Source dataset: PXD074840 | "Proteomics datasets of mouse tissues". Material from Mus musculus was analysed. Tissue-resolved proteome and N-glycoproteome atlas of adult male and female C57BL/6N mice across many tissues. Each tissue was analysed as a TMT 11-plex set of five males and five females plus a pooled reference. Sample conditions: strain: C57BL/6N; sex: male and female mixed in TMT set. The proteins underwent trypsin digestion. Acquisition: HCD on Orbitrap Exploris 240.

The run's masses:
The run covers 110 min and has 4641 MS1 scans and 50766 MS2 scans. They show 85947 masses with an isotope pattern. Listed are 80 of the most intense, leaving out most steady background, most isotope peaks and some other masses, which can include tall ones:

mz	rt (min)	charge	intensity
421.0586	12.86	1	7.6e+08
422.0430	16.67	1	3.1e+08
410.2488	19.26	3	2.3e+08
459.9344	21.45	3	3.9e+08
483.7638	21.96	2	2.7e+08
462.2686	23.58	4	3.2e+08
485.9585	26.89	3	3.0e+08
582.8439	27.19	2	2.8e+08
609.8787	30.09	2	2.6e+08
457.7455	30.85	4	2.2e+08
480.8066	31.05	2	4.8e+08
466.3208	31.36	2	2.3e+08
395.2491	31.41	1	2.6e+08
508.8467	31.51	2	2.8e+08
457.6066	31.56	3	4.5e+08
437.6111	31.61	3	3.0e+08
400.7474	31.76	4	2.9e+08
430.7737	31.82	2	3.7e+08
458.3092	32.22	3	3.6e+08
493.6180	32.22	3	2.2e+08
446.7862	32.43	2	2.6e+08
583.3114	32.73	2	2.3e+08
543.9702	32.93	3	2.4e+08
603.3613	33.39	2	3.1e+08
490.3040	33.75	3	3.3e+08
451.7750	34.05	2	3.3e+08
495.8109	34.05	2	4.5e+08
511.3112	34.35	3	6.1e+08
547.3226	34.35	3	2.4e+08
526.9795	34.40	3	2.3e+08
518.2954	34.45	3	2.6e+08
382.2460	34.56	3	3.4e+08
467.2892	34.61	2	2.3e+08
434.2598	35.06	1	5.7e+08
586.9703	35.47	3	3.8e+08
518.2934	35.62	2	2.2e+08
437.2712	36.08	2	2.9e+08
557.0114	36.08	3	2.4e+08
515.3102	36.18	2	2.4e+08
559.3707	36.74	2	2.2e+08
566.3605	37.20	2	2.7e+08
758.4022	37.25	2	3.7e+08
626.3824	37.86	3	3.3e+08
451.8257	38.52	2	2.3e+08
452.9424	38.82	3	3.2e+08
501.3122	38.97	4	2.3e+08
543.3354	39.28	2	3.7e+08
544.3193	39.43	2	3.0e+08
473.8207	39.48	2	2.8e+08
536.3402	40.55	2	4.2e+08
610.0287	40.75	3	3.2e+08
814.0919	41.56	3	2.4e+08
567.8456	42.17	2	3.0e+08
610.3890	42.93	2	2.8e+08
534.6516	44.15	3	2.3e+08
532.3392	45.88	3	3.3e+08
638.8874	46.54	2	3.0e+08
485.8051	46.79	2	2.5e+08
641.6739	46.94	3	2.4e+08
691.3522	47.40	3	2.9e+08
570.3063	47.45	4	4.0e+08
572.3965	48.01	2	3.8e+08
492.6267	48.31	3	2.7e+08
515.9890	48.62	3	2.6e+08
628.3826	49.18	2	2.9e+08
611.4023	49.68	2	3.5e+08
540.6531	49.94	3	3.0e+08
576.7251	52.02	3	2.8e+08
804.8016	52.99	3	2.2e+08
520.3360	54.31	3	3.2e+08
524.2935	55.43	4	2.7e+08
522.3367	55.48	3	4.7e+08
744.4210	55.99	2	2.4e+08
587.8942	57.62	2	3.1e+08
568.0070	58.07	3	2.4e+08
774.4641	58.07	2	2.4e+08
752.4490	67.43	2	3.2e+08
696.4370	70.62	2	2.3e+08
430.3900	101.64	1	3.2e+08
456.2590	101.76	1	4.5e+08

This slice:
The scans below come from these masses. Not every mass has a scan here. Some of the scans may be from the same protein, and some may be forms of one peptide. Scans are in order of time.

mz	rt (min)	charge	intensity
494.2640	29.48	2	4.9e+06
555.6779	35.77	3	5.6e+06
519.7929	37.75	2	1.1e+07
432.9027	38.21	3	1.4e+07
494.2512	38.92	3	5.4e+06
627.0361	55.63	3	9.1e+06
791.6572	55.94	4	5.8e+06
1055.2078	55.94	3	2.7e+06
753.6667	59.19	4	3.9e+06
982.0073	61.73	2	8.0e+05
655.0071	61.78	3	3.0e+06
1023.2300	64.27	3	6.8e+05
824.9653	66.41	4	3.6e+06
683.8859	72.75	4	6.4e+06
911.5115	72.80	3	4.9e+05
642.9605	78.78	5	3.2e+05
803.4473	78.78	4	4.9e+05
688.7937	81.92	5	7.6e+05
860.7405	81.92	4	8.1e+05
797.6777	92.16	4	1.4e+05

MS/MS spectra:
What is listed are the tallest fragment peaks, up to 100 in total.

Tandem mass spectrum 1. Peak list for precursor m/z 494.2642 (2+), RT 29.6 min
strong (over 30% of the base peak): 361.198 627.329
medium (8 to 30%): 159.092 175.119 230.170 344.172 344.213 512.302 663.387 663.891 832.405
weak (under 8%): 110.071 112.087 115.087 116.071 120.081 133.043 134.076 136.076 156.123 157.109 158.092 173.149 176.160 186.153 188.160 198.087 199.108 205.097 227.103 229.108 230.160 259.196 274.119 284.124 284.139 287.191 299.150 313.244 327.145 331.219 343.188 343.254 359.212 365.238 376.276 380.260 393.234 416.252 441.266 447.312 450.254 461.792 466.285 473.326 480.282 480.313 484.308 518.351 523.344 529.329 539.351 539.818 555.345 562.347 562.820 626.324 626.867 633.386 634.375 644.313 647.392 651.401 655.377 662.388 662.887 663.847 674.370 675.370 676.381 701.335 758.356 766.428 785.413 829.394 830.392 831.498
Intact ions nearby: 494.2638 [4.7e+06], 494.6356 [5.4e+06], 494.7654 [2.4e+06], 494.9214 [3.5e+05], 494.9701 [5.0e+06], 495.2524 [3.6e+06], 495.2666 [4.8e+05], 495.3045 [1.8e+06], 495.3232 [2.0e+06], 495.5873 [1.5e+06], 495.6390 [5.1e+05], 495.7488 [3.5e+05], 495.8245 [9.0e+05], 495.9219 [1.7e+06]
Top hit: [TMT6plex]-GGPADWR (secure, 99%)
Protein: Mpv17-like protein (Mpv17l, Q99MS3)
Marked peaks: [(361.198, "y2"), (627.329, "b5"), (230.170, "intact tag"), (175.119, "y1"), (159.092, "W immonium"), (344.172, "y2-NH3"), (512.302, "b4"), (344.213, "b2"), (158.092, "y1-NH3"), (484.308, "a4"), (287.191, "b1"), (112.087, "R-NH3 immonium"), (284.124, "PAD internal"), (343.188, "y2-H2O"), (644.313, "y5"), (701.335, "y6"), (259.196, "a1"), (157.109, "y1-H2O"), (441.266, "b3")]

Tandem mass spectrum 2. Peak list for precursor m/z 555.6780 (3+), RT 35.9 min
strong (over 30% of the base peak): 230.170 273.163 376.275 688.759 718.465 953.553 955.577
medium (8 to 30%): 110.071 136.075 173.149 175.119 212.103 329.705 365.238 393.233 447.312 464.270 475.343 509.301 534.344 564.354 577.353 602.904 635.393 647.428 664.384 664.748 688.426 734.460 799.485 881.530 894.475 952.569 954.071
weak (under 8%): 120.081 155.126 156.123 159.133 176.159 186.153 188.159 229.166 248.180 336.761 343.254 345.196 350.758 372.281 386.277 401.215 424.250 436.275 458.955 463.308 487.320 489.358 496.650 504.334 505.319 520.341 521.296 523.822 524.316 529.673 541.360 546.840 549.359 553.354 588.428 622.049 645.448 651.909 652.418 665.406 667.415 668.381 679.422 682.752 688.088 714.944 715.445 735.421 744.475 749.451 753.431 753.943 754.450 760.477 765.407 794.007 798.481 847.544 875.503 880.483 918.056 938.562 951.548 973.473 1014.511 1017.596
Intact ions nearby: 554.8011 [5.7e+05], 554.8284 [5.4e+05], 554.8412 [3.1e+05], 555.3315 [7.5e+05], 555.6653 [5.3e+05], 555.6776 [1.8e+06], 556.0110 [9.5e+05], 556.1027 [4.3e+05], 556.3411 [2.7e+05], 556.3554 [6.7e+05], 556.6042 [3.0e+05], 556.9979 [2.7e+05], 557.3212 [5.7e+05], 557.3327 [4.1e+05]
Top hit: [TMT6plex]-K[TMT6plex]LAPEYEK[TMT6plex] (probable, 90%)
Protein: Protein disulfide-isomerase A4 (Pdia4, P08003)
Marked peaks: [(230.170, "intact tag"), (376.275, "y1"), (136.075, "Y immonium"), (894.475, "y5"), (386.277, "b3++"), (350.758, "b2++"), (505.319, "y2"), (668.381, "y3")]

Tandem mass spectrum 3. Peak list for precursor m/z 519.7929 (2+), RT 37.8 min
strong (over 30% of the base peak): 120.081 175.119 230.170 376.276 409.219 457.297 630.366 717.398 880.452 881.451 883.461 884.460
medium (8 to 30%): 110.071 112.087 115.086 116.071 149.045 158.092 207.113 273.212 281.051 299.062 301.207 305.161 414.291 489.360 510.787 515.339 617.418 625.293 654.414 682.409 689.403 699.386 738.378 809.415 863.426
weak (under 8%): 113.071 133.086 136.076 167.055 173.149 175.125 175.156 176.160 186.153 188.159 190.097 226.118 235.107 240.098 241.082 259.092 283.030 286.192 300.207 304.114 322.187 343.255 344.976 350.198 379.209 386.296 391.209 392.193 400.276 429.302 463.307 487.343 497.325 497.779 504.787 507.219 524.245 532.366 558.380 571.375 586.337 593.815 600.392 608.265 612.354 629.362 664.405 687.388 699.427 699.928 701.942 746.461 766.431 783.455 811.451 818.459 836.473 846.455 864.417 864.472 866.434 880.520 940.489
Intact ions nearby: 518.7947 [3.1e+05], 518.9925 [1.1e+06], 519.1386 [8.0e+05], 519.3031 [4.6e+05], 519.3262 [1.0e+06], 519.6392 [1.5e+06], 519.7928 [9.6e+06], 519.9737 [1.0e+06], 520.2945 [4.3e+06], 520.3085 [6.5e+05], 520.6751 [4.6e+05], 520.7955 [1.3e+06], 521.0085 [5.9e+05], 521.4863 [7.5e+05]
Top hit: [TMT6plex]-ALTDSFR (secure, 99%)
Protein: Sorcin (Sri, Q6P069)
Marked peaks: [(630.366, "b4"), (409.219, "y3"), (175.119, "y1"), (120.081, "F immonium"), (230.170, "intact tag"), (717.398, "b5"), (158.092, "y1-NH3"), (301.207, "b1"), (414.291, "b2"), (738.378, "y6"), (305.161, "y2-NH3"), (207.113, "SF-CO internal"), (515.339, "b3"), (699.386, "b5-H2O"), (510.787, "precursor-H2O++"), (112.087, "R-NH3 immonium"), (273.212, "a1"), (625.293, "y5"), (689.403, "a5"), (322.187, "y2"), (235.107, "SF internal"), (836.473, "a6"), (392.193, "y3-NH3"), (524.245, "y4"), (507.219, "y4-NH3"), (864.472, "b6"), (386.296, "a2"), (497.325, "b3-H2O"), (612.354, "b4-H2O"), (391.209, "y3-H2O"), (487.343, "a3"), (608.265, "y5-NH3"), (304.114, "TDS internal"), (846.455, "b6-H2O")]
Probable co-eluting peptide: [TMT6plex]-LGGPQEEQIK[TMT6plex], charge 3, m/z 519.64; its peaks: y1 376.276, b2 400.276, b3 457.297, y2 489.360, y3 617.418, b5 682.409, y4 746.461, b6 811.451, b7 940.489

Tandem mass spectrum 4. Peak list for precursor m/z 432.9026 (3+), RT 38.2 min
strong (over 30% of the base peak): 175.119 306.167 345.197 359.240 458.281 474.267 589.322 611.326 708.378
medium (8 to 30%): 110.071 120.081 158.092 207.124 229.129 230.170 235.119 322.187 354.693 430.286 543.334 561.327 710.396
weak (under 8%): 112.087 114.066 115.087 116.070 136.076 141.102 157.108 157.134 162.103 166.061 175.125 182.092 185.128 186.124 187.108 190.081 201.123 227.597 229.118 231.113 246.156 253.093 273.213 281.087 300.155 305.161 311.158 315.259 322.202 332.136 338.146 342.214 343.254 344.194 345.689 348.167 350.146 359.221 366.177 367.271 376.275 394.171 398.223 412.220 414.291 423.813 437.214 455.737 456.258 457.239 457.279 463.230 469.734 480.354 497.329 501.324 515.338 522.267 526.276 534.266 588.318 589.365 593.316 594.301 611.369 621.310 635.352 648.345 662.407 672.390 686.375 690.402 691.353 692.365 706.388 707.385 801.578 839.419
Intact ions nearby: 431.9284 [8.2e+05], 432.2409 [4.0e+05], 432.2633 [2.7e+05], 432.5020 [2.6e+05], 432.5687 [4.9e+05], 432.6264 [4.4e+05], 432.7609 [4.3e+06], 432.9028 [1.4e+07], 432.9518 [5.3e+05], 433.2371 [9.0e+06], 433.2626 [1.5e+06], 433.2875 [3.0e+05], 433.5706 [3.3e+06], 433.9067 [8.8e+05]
Top hit: [TMT6plex]-DLMPHDLAR (secure, 99%)
Protein: Trifunctional enzyme subunit beta, mitochondrial (Hadhb, Q99JY0)
Marked peaks: [(458.281, "b2"), (589.322, "b3"), (474.267, "y4"), (345.197, "b1"), (708.378, "y6"), (359.240, "y3"), (611.326, "y5"), (175.119, "y1"), (306.167, "y5++"), (110.071, "H immonium"), (430.286, "a2"), (561.327, "a3"), (235.119, "PH internal"), (158.092, "y1-NH3"), (207.124, "PH-CO internal"), (354.693, "y6++"), (230.170, "intact tag"), (229.129, "y2-NH3"), (469.734, "b6++"), (253.093, "HD internal"), (350.146, "PHD internal"), (229.118, "DL internal"), (201.123, "DL-CO internal"), (112.087, "R-NH3 immonium"), (246.156, "y2"), (457.239, "y4-NH3"), (412.220, "b5++"), (594.301, "y5-NH3"), (366.177, "HDL internal"), (691.353, "y6-NH3"), (686.375, "b4"), (437.214, "HDLA internal"), (342.214, "y3-NH3"), (300.155, "DLA internal"), (185.128, "LA internal"), (534.266, "PHDLA internal"), (463.230, "PHDL internal"), (839.419, "y7"), (157.108, "y1-H2O"), (345.689, "y6-H2O++"), (157.134, "LA-CO internal"), (593.316, "y5-H2O"), (526.276, "b7++"), (456.258, "y4-H2O")]

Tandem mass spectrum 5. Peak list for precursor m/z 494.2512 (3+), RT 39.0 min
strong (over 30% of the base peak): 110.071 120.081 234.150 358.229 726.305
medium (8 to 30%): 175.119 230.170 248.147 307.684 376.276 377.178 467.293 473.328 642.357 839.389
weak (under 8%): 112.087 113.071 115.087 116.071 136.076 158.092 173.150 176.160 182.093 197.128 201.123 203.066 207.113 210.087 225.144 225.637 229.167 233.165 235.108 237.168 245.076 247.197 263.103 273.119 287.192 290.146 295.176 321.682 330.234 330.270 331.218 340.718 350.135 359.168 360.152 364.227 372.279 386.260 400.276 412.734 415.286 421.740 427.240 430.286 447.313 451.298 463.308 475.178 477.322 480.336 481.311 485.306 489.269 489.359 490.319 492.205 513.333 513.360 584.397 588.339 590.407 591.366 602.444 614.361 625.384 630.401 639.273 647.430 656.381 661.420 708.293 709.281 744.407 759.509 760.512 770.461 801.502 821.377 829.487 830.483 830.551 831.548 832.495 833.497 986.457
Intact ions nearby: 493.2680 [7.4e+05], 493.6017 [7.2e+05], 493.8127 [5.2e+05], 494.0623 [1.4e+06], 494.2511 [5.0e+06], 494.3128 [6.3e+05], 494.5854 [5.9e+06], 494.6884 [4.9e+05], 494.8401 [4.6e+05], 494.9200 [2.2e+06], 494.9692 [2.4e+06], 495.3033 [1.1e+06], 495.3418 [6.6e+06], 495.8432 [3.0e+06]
Top hit: [TMT6plex]-QHFISFDSDR (secure, 99%)
Protein: Sorcin (Sri, Q6P069)
Marked peaks: [(120.081, "F immonium"), (110.071, "H immonium"), (726.305, "y6"), (358.229, "b1"), (175.119, "y1"), (230.170, "intact tag"), (248.147, "b2++"), (377.178, "y3"), (839.389, "y7"), (467.293, "a2"), (642.357, "b3"), (321.682, "b3++"), (492.205, "y4"), (639.273, "y5"), (207.113, "SF-CO internal"), (330.234, "a1"), (614.361, "a3"), (158.092, "y1-NH3"), (360.152, "y3-NH3"), (273.119, "y2-NH3"), (235.108, "SF internal"), (350.135, "SFD internal"), (708.293, "y6-H2O"), (203.066, "DS internal"), (112.087, "R-NH3 immonium"), (475.178, "y4-NH3"), (412.734, "b5-H2O++"), (986.457, "y8"), (709.281, "y6-NH3"), (263.103, "FD internal"), (821.377, "y7-H2O"), (290.146, "y2"), (201.123, "IS internal"), (359.168, "y3-H2O"), (421.740, "b5++")]

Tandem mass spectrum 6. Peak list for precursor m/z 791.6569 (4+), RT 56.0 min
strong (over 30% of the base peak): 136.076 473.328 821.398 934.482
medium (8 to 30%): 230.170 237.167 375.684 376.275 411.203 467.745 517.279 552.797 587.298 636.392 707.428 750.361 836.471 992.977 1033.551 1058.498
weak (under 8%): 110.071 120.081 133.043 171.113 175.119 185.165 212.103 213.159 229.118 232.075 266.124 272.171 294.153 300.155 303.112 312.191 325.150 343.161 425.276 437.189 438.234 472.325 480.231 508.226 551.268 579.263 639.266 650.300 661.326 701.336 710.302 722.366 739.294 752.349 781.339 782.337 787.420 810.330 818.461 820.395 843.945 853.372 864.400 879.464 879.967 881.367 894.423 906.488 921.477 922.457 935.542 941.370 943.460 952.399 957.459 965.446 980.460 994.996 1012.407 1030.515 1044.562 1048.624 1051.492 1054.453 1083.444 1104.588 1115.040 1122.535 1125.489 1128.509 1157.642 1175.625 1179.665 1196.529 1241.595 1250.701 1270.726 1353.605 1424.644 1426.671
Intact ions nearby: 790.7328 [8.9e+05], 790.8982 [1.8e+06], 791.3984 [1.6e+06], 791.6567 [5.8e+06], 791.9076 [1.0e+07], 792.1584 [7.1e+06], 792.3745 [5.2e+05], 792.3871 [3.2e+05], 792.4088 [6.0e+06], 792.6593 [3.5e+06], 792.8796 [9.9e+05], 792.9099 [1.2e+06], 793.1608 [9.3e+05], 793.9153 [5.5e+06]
Top hit: [TMT6plex]-DGGQYALVAAC[Carbamidomethyl]AAGGQGHAMIVEAYPK[TMT6plex] (secure, 99%)
Protein: Trifunctional enzyme subunit beta, mitochondrial (Hadhb, Q99JY0)
Marked peaks: [(473.328, "y2"), (821.398, "b6"), (934.482, "b7"), (136.076, "Y immonium"), (587.298, "b4"), (750.361, "b5"), (636.392, "y3"), (376.275, "y1"), (1033.551, "b8"), (237.167, "y2++"), (230.170, "intact tag"), (707.428, "y4"), (836.471, "y5"), (1058.498, "b20++"), (992.977, "b19++"), (1104.588, "b9"), (935.542, "y6"), (957.459, "b18++"), (110.071, "H immonium"), (303.112, "AAC[Carbamidomethyl] internal"), (133.043, "C(cam) immonium"), (1048.624, "y7"), (1175.625, "b10"), (1179.665, "y8"), (1115.040, "b21++"), (1250.701, "y9"), (171.113, "VA internal"), (229.118, "VE internal"), (906.488, "a7"), (232.075, "AC[Carbamidomethyl] internal"), (300.155, "VEA internal"), (213.159, "LV internal"), (185.165, "LV-CO internal"), (722.366, "a5"), (994.996, "y17++"), (879.967, "y15++ isotope"), (266.124, "GHA internal"), (843.945, "y14++"), (879.464, "y15++"), (921.477, "y25+++"), (1030.515, "y18++"), (818.461, "y5-H2O")]

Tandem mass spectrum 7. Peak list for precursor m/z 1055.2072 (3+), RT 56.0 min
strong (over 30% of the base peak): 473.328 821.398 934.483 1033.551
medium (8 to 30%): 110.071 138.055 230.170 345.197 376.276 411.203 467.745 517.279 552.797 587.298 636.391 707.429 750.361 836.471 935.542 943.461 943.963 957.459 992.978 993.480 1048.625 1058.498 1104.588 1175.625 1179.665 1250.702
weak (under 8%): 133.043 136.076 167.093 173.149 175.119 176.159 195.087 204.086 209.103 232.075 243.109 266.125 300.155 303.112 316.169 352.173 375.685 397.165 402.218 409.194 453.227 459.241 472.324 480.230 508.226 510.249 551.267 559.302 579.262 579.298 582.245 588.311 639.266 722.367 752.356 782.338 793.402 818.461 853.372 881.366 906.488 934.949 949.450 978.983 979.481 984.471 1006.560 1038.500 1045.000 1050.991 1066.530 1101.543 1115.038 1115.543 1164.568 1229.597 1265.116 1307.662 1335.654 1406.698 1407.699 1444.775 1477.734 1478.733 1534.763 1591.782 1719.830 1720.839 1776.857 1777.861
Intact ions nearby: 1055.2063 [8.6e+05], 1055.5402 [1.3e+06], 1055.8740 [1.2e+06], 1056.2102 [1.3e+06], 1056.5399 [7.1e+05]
The same neutral mass as scan 6, at another charge and at about the same time. Shared peaks include scan 6's y2, y3, y4, y5, y6, y7, y8 and y9.
Top hit: [TMT6plex]-DGGQYALVAAC[Carbamidomethyl]AAGGQGHAMIVEAYPK[TMT6plex] (secure, 99%)
Protein: Trifunctional enzyme subunit beta, mitochondrial (Hadhb, Q99JY0)
Marked peaks: [(473.328, "y2"), (934.483, "b7"), (821.398, "b6"), (1033.551, "b8"), (110.071, "H immonium"), (230.170, "intact tag"), (707.429, "y4"), (636.391, "y3"), (836.471, "y5"), (750.361, "b5"), (1104.588, "b9"), (935.542, "y6"), (587.298, "b4"), (993.480, "b19++ isotope"), (1175.625, "b10"), (376.276, "y1"), (1179.665, "y8"), (957.459, "b18++"), (1048.625, "y7"), (992.978, "b19++"), (345.197, "b1"), (1250.702, "y9"), (1058.498, "b20++"), (722.367, "a5"), (1335.654, "b11"), (167.093, "GH-CO internal"), (1407.699, "b12 isotope"), (1115.543, "b21++ isotope"), (1478.733, "b13 isotope"), (266.125, "GHA internal"), (1477.734, "b13"), (136.076, "Y immonium"), (1406.698, "b12"), (1777.861, "b17 isotope"), (303.112, "AAC[Carbamidomethyl] internal"), (195.087, "GH internal"), (793.402, "a6"), (906.488, "a7"), (209.103, "HA internal"), (1115.038, "b21++"), (1776.857, "b17"), (133.043, "C(cam) immonium"), (559.302, "a4"), (818.461, "y5-H2O"), (1534.763, "b14"), (459.241, "b3"), (1591.782, "b15"), (397.165, "GHAM internal"), (1444.775, "y11"), (1720.839, "b16 isotope"), (243.109, "GGQ internal"), (1164.568, "b22++"), (1307.662, "a11"), (984.471, "b19-NH3++"), (300.155, "VEA internal"), (1719.830, "b16"), (453.227, "HAMI internal"), (316.169, "AMI internal"), (402.218, "b2"), (232.075, "AC[Carbamidomethyl] internal")]

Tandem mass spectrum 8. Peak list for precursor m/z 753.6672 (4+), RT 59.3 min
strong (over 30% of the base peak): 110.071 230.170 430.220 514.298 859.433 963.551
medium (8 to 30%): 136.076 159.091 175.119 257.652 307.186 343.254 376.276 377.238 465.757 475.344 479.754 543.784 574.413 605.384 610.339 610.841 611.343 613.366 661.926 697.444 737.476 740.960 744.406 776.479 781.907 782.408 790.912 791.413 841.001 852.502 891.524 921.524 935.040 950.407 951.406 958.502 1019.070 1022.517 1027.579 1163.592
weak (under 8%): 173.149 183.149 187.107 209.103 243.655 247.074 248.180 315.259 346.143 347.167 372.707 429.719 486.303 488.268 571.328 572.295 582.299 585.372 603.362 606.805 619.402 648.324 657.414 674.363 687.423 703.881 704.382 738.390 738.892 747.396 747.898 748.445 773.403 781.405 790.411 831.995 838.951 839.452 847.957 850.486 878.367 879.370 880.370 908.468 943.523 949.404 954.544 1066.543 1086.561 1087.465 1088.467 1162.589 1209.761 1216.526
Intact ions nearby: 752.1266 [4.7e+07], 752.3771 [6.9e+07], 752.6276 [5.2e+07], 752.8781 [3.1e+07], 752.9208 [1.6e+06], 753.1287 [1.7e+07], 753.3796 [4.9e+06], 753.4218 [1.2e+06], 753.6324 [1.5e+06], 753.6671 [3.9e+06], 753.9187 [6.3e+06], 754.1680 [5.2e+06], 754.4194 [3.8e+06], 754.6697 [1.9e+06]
Top hit: [TMT6plex]-FHVMDVQGSTEASAIK[TMT6plex]DYVVK[TMT6plex] (secure, 99%)
Protein: Protein disulfide-isomerase A4 (Pdia4, P08003)
Marked peaks: [(430.220, "b5++"), (514.298, "b2"), (859.433, "b5"), (110.071, "H immonium"), (230.170, "intact tag"), (963.551, "y14++"), (776.479, "y10++"), (740.960, "y9++"), (613.366, "b3"), (376.276, "y1"), (307.186, "b3++"), (958.502, "b6"), (475.344, "y2"), (737.476, "y4"), (841.001, "y11++"), (891.524, "y12++"), (661.926, "y7++"), (605.384, "y6++"), (697.444, "y8++"), (852.502, "y5"), (479.754, "b6++"), (935.040, "y13++"), (574.413, "y3"), (257.652, "b2++"), (744.406, "b4"), (377.238, "b1"), (543.784, "b7++"), (136.076, "Y immonium"), (1027.579, "y15++"), (1019.070, "y15-NH3++"), (572.295, "b8++"), (1209.761, "y6"), (372.707, "b4++"), (1086.561, "b7"), (486.303, "a2"), (606.805, "b9-H2O++"), (585.372, "a3"), (657.414, "AIK[TMT6plex]D internal"), (247.074, "MD internal"), (346.143, "VMD internal"), (954.544, "y14-H2O++"), (831.995, "y11-H2O++")]

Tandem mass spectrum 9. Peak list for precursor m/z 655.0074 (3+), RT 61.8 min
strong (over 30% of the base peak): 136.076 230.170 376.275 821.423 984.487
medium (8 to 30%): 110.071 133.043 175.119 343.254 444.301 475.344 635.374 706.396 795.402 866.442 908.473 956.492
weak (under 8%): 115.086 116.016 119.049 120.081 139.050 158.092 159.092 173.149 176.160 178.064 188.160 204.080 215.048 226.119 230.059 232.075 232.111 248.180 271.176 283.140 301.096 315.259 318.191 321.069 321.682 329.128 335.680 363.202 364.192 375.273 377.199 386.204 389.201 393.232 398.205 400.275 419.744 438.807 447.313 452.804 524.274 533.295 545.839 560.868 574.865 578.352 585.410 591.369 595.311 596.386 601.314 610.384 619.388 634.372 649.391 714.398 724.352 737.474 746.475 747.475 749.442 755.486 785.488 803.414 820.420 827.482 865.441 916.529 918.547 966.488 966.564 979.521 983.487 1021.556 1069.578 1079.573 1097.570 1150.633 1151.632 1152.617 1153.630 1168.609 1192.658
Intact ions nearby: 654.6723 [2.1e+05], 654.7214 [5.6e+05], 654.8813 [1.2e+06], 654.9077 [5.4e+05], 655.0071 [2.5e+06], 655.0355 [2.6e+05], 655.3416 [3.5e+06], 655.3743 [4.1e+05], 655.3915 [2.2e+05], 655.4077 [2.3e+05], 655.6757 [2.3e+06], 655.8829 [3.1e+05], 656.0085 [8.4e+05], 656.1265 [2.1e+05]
Top hit: [TMT6plex]-ITFDDYIAC[Carbamidomethyl]C[Carbamidomethyl]VK[TMT6plex] (secure, 99%)
Protein: Sorcin (Sri, Q6P069)
Marked peaks: [(821.423, "b5"), (984.487, "b6"), (136.076, "Y immonium"), (376.275, "y1"), (230.170, "intact tag"), (795.402, "y4"), (635.374, "y3"), (475.344, "y2"), (866.442, "y5"), (133.043, "C(cam) immonium"), (956.492, "a6"), (706.396, "b4"), (444.301, "b2"), (343.254, "b1"), (120.081, "F immonium"), (1097.570, "b7"), (315.259, "a1"), (232.075, "AC[Carbamidomethyl] internal"), (398.205, "y4++"), (591.369, "b3"), (1168.609, "b8"), (321.069, "C[Carbamidomethyl]C[Carbamidomethyl] internal"), (1069.578, "a7"), (979.521, "y6"), (204.080, "AC[Carbamidomethyl]-CO internal"), (803.414, "b5-H2O"), (318.191, "y3++")]

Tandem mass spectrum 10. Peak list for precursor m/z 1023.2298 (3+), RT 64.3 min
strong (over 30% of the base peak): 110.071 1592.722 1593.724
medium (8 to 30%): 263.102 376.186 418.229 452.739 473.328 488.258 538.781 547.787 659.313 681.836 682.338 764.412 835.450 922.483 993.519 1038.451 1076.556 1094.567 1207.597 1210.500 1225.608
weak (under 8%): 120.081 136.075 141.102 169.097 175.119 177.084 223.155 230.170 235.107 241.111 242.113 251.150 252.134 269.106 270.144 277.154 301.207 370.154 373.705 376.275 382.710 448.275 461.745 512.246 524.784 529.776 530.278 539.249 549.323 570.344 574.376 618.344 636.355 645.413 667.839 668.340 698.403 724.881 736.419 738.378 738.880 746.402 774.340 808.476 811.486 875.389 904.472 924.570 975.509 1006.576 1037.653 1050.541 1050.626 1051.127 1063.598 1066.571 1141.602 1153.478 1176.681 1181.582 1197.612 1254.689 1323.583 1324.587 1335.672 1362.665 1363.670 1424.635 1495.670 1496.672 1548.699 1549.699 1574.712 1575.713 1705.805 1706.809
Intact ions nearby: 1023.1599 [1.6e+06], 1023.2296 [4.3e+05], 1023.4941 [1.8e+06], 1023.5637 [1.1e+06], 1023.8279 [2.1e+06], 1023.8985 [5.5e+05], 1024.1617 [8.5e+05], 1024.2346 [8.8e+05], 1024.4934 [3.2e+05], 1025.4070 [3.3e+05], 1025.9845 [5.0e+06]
Top hit: DFIYVSQDPK[TMT6plex]DQLLLGPTYATPK[TMT6plex] (probable, 90%)
Protein: Trifunctional enzyme subunit beta, mitochondrial (Hadhb, Q99JY0)
Marked peaks: [(473.328, "y2"), (263.102, "b2"), (376.186, "b3"), (230.170, "intact tag"), (574.376, "y3"), (235.107, "a2"), (645.413, "y4"), (1063.598, "y8"), (136.075, "Y immonium"), (1006.576, "y7"), (376.275, "y1"), (808.476, "y5"), (539.249, "b4"), (1051.127, "y15++ isotope"), (120.081, "F immonium"), (1176.681, "y9"), (1050.626, "y15++")]

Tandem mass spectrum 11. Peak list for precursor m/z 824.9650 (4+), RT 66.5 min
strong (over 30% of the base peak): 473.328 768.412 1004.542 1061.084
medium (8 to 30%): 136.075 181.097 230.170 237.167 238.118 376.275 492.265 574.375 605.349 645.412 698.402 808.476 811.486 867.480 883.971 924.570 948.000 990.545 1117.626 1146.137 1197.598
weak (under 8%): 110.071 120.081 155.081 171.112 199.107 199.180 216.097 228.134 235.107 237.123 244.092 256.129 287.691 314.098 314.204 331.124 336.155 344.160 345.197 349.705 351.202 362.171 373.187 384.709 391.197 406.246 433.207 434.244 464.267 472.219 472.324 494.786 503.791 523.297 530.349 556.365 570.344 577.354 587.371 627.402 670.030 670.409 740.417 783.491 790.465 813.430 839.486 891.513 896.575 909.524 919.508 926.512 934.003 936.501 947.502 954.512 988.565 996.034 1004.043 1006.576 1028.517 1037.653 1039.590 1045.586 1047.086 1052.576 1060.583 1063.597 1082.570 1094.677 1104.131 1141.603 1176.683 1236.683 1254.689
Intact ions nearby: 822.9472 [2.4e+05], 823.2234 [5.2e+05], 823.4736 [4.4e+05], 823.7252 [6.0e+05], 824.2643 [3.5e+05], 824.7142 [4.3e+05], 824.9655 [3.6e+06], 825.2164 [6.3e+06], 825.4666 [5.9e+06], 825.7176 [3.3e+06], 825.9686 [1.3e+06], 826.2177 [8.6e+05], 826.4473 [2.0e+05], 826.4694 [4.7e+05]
Relative to scan 10, this peptide measures about 229.16 Da heavier. The peaks in common include that scan's y1, y2, y3, y4, y5, y7, y8 and y9. Shifted by that mass: scan 10's b2 to 492.265, b3 to 605.349, b4 to 768.412.
Top hit: [TMT6plex]-DFIYVSQDPK[TMT6plex]DQLLLGPTYATPK[TMT6plex] (secure, 99%)
Protein: Trifunctional enzyme subunit beta, mitochondrial (Hadhb, Q99JY0)
Marked peaks: [(473.328, "y2"), (768.412, "b4"), (1004.542, "b13++"), (1061.084, "b14++"), (574.375, "y3"), (1197.598, "b8"), (645.412, "y4"), (605.349, "b3"), (948.000, "b12++"), (867.480, "b5"), (136.075, "Y immonium"), (376.275, "y1"), (883.971, "b11++"), (230.170, "intact tag"), (1117.626, "b15++"), (808.476, "y5"), (492.265, "b2"), (1146.137, "b16++"), (924.570, "PK[TMT6plex]DQLL internal"), (811.486, "PK[TMT6plex]DQL internal"), (238.118, "GPT-H2O internal"), (698.402, "QDPK[TMT6plex] internal"), (237.167, "y2++"), (181.097, "PT-H2O internal"), (627.402, "y4-H2O"), (171.112, "LG internal"), (345.197, "b1"), (954.512, "b6"), (199.107, "PT internal"), (1063.597, "y8"), (1006.576, "y7"), (256.129, "GPT internal"), (570.344, "DPK[TMT6plex] internal"), (155.081, "GP internal"), (331.124, "SQD internal"), (909.524, "y6"), (577.354, "a3"), (556.365, "y3-H2O"), (344.160, "PTY-H2O internal"), (790.465, "y5-H2O"), (503.791, "y7++"), (1045.586, "y8-H2O"), (244.092, "QD internal"), (216.097, "SQ internal"), (740.417, "a4"), (433.207, "PTYA internal"), (1082.570, "b7"), (120.081, "F immonium"), (362.171, "PTY internal"), (523.297, "y8-H2O++"), (494.786, "y7-H2O++"), (936.501, "b6-H2O"), (988.565, "y7-H2O"), (235.107, "YA internal"), (926.512, "a6"), (287.691, "y3++"), (1052.576, "b14-NH3++"), (336.155, "TYA internal"), (1236.683, "b18-NH3++"), (891.513, "y6-H2O"), (314.204, "y4-H2O++"), (1176.683, "y9"), (464.267, "a2"), (996.034, "b13-NH3++"), (839.486, "a5")]

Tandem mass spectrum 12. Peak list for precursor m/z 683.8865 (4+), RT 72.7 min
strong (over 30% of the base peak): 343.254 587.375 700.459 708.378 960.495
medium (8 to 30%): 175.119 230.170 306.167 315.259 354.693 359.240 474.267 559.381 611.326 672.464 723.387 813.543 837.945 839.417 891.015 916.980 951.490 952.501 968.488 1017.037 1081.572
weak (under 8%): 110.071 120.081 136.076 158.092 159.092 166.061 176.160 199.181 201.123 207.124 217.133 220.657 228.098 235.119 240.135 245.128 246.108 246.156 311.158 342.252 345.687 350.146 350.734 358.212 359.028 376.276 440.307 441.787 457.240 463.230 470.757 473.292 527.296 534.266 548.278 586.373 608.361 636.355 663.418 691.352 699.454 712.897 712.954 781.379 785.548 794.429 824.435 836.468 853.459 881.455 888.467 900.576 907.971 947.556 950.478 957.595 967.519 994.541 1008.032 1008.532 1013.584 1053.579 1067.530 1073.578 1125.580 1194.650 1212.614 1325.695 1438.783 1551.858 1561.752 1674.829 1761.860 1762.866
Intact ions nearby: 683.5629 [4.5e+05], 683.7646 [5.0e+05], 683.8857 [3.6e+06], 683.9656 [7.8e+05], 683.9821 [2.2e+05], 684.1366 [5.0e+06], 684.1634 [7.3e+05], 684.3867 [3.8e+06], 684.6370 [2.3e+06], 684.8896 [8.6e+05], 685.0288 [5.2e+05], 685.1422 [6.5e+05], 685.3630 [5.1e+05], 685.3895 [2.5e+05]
Relative to scan 4, this peptide measures about 1435.83 Da heavier. Recurring here: that scan's y2, y3, y4, y5, y5++, y6, y6++ and y7.
Top hit: [TMT6plex]-IPFLLSGTSYK[TMT6plex]DLMPHDLAR (secure, 99%)
Protein: Trifunctional enzyme subunit beta, mitochondrial (Hadhb, Q99JY0)
Marked peaks: [(587.375, "b3"), (700.459, "b4"), (343.254, "b1"), (708.378, "y6"), (960.495, "y15++"), (359.240, "y3"), (230.170, "intact tag"), (916.980, "y14++"), (354.693, "y6++"), (952.501, "y8"), (1017.037, "y16++"), (837.945, "y12++"), (315.259, "a1"), (175.119, "y1"), (474.267, "y4"), (672.464, "a4"), (813.543, "b5"), (559.381, "a3"), (611.326, "y5"), (839.417, "y7"), (306.167, "y5++"), (951.490, "y15-H2O++"), (891.015, "b12++"), (723.387, "SYK[TMT6plex]D internal"), (120.081, "F immonium"), (794.429, "y11++"), (235.119, "PH internal"), (110.071, "H immonium"), (136.076, "Y immonium"), (245.128, "PF internal"), (1067.530, "y9"), (888.467, "y13++"), (636.355, "YK[TMT6plex]D internal"), (440.307, "b2"), (712.897, "y10++"), (691.352, "y6-NH3"), (586.373, "K[TMT6plex]DL internal"), (900.576, "b6"), (350.146, "PHD internal"), (217.133, "PF-CO internal"), (358.212, "PFL internal"), (947.556, "b13++"), (473.292, "K[TMT6plex]D internal"), (201.123, "LS internal"), (1008.532, "y16-NH3++"), (207.124, "PH-CO internal"), (907.971, "y14-H2O++"), (534.266, "y9++"), (785.548, "a5"), (228.098, "SGT-H2O internal"), (246.156, "y2"), (957.595, "b7"), (345.687, "y6-H2O++"), (1073.578, "y17++"), (463.230, "PHDL internal"), (1008.032, "y16-H2O++"), (457.240, "y4-NH3"), (158.092, "y1-NH3"), (608.361, "SYK[TMT6plex] internal"), (246.108, "SGT internal")]

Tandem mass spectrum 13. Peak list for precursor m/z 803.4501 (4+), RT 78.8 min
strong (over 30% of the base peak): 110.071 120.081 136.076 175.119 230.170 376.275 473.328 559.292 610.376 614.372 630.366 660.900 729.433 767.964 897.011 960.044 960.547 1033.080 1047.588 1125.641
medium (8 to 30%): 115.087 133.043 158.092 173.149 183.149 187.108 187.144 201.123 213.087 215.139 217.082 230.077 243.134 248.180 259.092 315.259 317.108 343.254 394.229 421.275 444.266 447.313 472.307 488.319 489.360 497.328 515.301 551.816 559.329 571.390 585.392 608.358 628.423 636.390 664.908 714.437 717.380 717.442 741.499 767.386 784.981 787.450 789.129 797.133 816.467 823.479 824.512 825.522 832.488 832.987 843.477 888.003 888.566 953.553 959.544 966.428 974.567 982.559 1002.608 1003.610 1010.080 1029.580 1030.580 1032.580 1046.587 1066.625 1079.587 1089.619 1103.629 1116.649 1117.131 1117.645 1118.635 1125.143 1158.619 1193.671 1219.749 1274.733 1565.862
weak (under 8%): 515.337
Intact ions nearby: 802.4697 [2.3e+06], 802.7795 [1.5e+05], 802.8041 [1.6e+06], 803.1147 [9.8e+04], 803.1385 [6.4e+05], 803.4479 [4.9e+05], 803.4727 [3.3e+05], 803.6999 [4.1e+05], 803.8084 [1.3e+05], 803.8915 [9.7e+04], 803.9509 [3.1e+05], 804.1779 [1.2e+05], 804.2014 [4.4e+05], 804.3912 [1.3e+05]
Top hit: TDVNK[TMT6plex]IEEFLEETLTPEK[TMT6plex]YPK[TMT6plex] (secure, 99%)
Protein: Chloride intracellular channel protein 5 (Clic5, Q8BXK9)
Marked peaks: [(230.170, "intact tag"), (610.376, "y6++"), (120.081, "F immonium"), (729.433, "K[TMT6plex]IEE internal"), (136.076, "Y immonium"), (660.900, "y7++"), (473.328, "y2"), (376.275, "y1"), (767.964, "y9++"), (897.011, "y11++"), (1219.749, "y6"), (832.987, "y10++ isotope"), (217.082, "b2"), (717.442, "y8++"), (787.450, "b5"), (832.488, "y10++"), (394.229, "b5++"), (497.328, "y4++"), (1158.619, "b8"), (888.003, "y11-H2O++"), (953.553, "y12++"), (636.390, "y3"), (1030.580, "b7 isotope"), (823.479, "y10-H2O++"), (1029.580, "b7"), (585.392, "NK[TMT6plex]I internal"), (714.437, "NK[TMT6plex]IE internal")]

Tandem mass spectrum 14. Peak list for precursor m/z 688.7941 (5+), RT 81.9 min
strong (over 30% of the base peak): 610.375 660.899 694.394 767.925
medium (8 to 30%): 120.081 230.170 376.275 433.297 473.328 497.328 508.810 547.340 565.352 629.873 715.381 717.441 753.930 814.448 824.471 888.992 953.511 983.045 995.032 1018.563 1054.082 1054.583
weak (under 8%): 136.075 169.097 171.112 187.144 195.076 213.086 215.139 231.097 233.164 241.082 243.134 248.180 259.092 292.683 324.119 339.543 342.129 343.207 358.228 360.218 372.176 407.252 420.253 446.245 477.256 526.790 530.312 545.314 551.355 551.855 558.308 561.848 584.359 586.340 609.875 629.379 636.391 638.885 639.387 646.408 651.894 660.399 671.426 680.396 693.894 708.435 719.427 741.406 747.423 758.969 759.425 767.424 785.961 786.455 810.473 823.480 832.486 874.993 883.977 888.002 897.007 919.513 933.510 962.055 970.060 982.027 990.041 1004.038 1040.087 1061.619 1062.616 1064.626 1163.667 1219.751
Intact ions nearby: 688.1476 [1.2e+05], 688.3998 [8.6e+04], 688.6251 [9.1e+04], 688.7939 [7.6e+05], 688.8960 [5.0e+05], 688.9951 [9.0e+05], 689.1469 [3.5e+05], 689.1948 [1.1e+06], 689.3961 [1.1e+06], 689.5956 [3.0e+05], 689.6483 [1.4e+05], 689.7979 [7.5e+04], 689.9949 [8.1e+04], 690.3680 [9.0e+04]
Against scan 13, the neutral mass is about 229.16 Da heavier. Recurring here: that scan's y3, y4++, y6, y6++, y7++, y8++, y10++ and y11++. Shifted by that mass, divided by the ion's charge: scan 13's b2 to 446.245, b5++ to 508.810.
Top hit: [TMT6plex]-TDVNK[TMT6plex]IEEFLEETLTPEK[TMT6plex]YPK[TMT6plex] (secure, 99%)
Protein: Chloride intracellular channel protein 5 (Clic5, Q8BXK9)
Marked peaks: [(610.375, "y6++"), (694.394, "b8++"), (767.925, "b9++"), (660.899, "y7++"), (888.992, "b11++"), (120.081, "F immonium"), (473.328, "y2"), (824.471, "b10++"), (508.810, "b5++"), (629.873, "b7++"), (565.352, "b6++"), (995.032, "b13-H2O++"), (717.441, "y8++"), (230.170, "intact tag"), (953.511, "b12++"), (1018.563, "y13-NH3++"), (497.328, "y4++"), (376.275, "y1"), (832.486, "y10++"), (1004.038, "b13++"), (407.252, "y6+++"), (259.092, "EE internal"), (897.007, "y11++"), (215.139, "TL internal"), (446.245, "b2"), (636.391, "y3"), (561.848, "y5++"), (888.002, "y11-H2O++"), (823.480, "y10-H2O++"), (136.075, "Y immonium"), (243.134, "IE internal"), (747.423, "PEK[TMT6plex]Y internal"), (241.082, "EE-H2O internal"), (213.086, "ET-H2O internal"), (1219.751, "y6"), (584.359, "PEK[TMT6plex] internal"), (708.435, "y8-H2O++"), (231.097, "ET internal"), (187.144, "TL-CO internal"), (545.314, "b3"), (651.894, "y7-H2O++"), (372.176, "IEE internal")]

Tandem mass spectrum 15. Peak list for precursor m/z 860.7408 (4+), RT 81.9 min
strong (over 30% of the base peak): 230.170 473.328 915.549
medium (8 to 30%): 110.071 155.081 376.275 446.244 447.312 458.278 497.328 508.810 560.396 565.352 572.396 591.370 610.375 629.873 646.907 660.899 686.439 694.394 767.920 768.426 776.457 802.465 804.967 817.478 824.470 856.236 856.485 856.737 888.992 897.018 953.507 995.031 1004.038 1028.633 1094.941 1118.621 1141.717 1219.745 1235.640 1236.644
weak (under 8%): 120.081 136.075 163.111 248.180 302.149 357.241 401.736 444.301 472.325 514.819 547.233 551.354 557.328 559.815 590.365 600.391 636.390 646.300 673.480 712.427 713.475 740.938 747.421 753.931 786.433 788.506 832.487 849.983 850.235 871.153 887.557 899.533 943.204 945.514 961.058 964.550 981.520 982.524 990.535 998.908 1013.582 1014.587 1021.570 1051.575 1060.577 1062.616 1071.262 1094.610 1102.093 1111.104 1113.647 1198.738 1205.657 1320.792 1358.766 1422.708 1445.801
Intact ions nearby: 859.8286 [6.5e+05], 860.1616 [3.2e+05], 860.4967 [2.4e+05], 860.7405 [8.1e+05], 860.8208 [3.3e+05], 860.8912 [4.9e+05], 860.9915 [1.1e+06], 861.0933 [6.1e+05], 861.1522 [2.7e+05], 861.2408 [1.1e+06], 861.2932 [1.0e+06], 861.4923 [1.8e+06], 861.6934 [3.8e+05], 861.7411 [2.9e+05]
Same neutral mass as scan 14, in a different charge state and at about the same time. Recurring here: scan 14's y1, y2, y3, y4++, y6, y6++, y7++ and y10++.
Top hit: [TMT6plex]-TDVNK[TMT6plex]IEEFLEETLTPEK[TMT6plex]YPK[TMT6plex] (secure, 99%)
Protein: Chloride intracellular channel protein 5 (Clic5, Q8BXK9)
Marked peaks: [(473.328, "y2"), (230.170, "intact tag"), (610.375, "y6++"), (376.275, "y1"), (694.394, "b8++"), (1219.745, "y6"), (953.507, "b12++"), (888.992, "b11++"), (824.470, "b10++"), (629.873, "b7++"), (446.244, "b2"), (856.485, "precursor-NH3++++"), (856.737, "precursor-NH3++++ isotope"), (1004.038, "b13++"), (565.352, "b6++"), (856.236, "precursor-H2O++++"), (995.031, "b13-H2O++"), (660.899, "y7++"), (508.810, "b5++"), (497.328, "y4++"), (120.081, "F immonium"), (600.391, "K[TMT6plex]IE internal"), (636.390, "y3"), (1111.104, "b15++"), (1320.792, "y7"), (136.075, "Y immonium"), (832.487, "y10++"), (998.908, "y19+++"), (1051.575, "b14-H2O++"), (1060.577, "b14++"), (747.421, "PEK[TMT6plex]Y internal"), (1102.093, "b15-H2O++")]

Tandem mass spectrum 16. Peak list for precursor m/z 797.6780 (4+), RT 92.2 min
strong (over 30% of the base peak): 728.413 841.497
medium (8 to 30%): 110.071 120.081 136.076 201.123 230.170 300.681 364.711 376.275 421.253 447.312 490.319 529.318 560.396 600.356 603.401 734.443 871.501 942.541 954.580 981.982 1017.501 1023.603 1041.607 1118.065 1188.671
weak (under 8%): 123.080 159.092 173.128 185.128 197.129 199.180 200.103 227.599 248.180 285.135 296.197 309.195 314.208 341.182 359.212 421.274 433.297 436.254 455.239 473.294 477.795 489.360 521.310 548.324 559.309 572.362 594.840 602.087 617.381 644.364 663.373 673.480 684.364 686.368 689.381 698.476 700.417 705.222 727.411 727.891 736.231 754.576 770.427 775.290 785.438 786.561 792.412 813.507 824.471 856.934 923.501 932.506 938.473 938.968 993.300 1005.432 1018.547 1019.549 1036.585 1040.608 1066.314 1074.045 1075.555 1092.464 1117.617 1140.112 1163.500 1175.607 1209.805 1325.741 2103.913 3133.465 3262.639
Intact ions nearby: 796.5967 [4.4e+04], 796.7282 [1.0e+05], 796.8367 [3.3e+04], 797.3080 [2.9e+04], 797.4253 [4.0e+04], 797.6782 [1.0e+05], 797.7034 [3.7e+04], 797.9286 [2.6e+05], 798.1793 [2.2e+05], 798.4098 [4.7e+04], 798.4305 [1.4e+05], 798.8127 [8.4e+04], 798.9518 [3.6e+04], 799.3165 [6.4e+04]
Top hit: [TMT6plex]-ELGAQLLSLASYEEEHFVAHMLNK[TMT6plex] (secure, 99%)
Protein: C-type mannose receptor 2 (Mrc2, Q64449)
Marked peaks: [(728.413, "b5"), (841.497, "b6"), (942.541, "y6"), (110.071, "H immonium"), (376.275, "y1"), (136.076, "Y immonium"), (230.170, "intact tag"), (734.443, "y4"), (1041.607, "b8"), (120.081, "F immonium"), (600.356, "b4"), (871.501, "y5"), (490.319, "y2"), (603.401, "y3"), (981.982, "y14++"), (1023.603, "b8-H2O"), (1017.501, "y15++"), (529.318, "b3"), (1188.671, "y8"), (201.123, "LS internal"), (954.580, "b7"), (663.373, "y9++"), (521.310, "y7++"), (938.968, "y13++ isotope"), (1325.741, "y9"), (700.417, "a5"), (173.128, "LS-CO internal"), (856.934, "y12++"), (296.197, "LLS-H2O internal"), (813.507, "a6"), (314.208, "LLS internal"), (594.840, "y8++"), (1074.045, "b17++"), (938.473, "y13++"), (455.239, "HFVA internal"), (792.412, "y11++"), (824.471, "b6-NH3"), (359.212, "b1"), (473.294, "y2-NH3"), (185.128, "LA internal"), (727.891, "y10++"), (436.254, "y5++"), (285.135, "HF internal"), (200.103, "AQ internal"), (572.362, "a4")]

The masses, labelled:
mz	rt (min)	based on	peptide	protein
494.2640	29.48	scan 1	[TMT6plex]-GGPADWR	Mpv17l
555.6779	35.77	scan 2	[TMT6plex]-K[TMT6plex]LAPEYEK[TMT6plex]	Pdia4
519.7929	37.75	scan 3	[TMT6plex]-ALTDSFR	Sri
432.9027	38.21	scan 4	[TMT6plex]-DLMPHDLAR	Hadhb
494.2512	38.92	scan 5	[TMT6plex]-QHFISFDSDR	Sri
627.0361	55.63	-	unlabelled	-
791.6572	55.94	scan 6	[TMT6plex]-DGGQYALVAAC[Carbamidomethyl]AAGGQGHAMIVEAYPK[TMT6plex]	Hadhb
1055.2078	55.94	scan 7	[TMT6plex]-DGGQYALVAAC[Carbamidomethyl]AAGGQGHAMIVEAYPK[TMT6plex]	Hadhb
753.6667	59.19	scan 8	[TMT6plex]-FHVMDVQGSTEASAIK[TMT6plex]DYVVK[TMT6plex]	Pdia4
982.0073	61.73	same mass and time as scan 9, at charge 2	[TMT6plex]-ITFDDYIAC[Carbamidomethyl]C[Carbamidomethyl]VK[TMT6plex]	Sri
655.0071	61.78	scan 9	[TMT6plex]-ITFDDYIAC[Carbamidomethyl]C[Carbamidomethyl]VK[TMT6plex]	Sri
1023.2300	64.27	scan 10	DFIYVSQDPK[TMT6plex]DQLLLGPTYATPK[TMT6plex]	Hadhb
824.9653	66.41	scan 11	[TMT6plex]-DFIYVSQDPK[TMT6plex]DQLLLGPTYATPK[TMT6plex]	Hadhb
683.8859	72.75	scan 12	[TMT6plex]-IPFLLSGTSYK[TMT6plex]DLMPHDLAR	Hadhb
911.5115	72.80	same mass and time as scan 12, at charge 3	[TMT6plex]-IPFLLSGTSYK[TMT6plex]DLMPHDLAR	Hadhb
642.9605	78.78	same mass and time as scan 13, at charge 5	TDVNK[TMT6plex]IEEFLEETLTPEK[TMT6plex]YPK[TMT6plex]	Clic5
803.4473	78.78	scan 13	TDVNK[TMT6plex]IEEFLEETLTPEK[TMT6plex]YPK[TMT6plex]	Clic5
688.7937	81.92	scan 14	[TMT6plex]-TDVNK[TMT6plex]IEEFLEETLTPEK[TMT6plex]YPK[TMT6plex]	Clic5
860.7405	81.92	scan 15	[TMT6plex]-TDVNK[TMT6plex]IEEFLEETLTPEK[TMT6plex]YPK[TMT6plex]	Clic5
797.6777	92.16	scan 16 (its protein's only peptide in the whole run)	[TMT6plex]-ELGAQLLSLASYEEEHFVAHMLNK[TMT6plex]	Mrc2 (rests on one peptide)

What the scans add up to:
- Scans 2 and 8: 2 peptides of Protein disulfide-isomerase A4 (Pdia4, P08003). These scans cover residues 204-211 and 364-384 of its 638 residues.
- Scans 3, 5 and 9: 3 peptides of Sorcin (Sri, Q6P069). These scans cover residues 107-116, 154-165 and 168-174 of its 198 residues.
- Scans 4, 6, 7, 10, 11 and 12: 4 peptides of Trifunctional enzyme subunit beta, mitochondrial (Hadhb, Q99JY0). These scans cover residues 63-82, 340-362 and 449-475 of its 475 residues.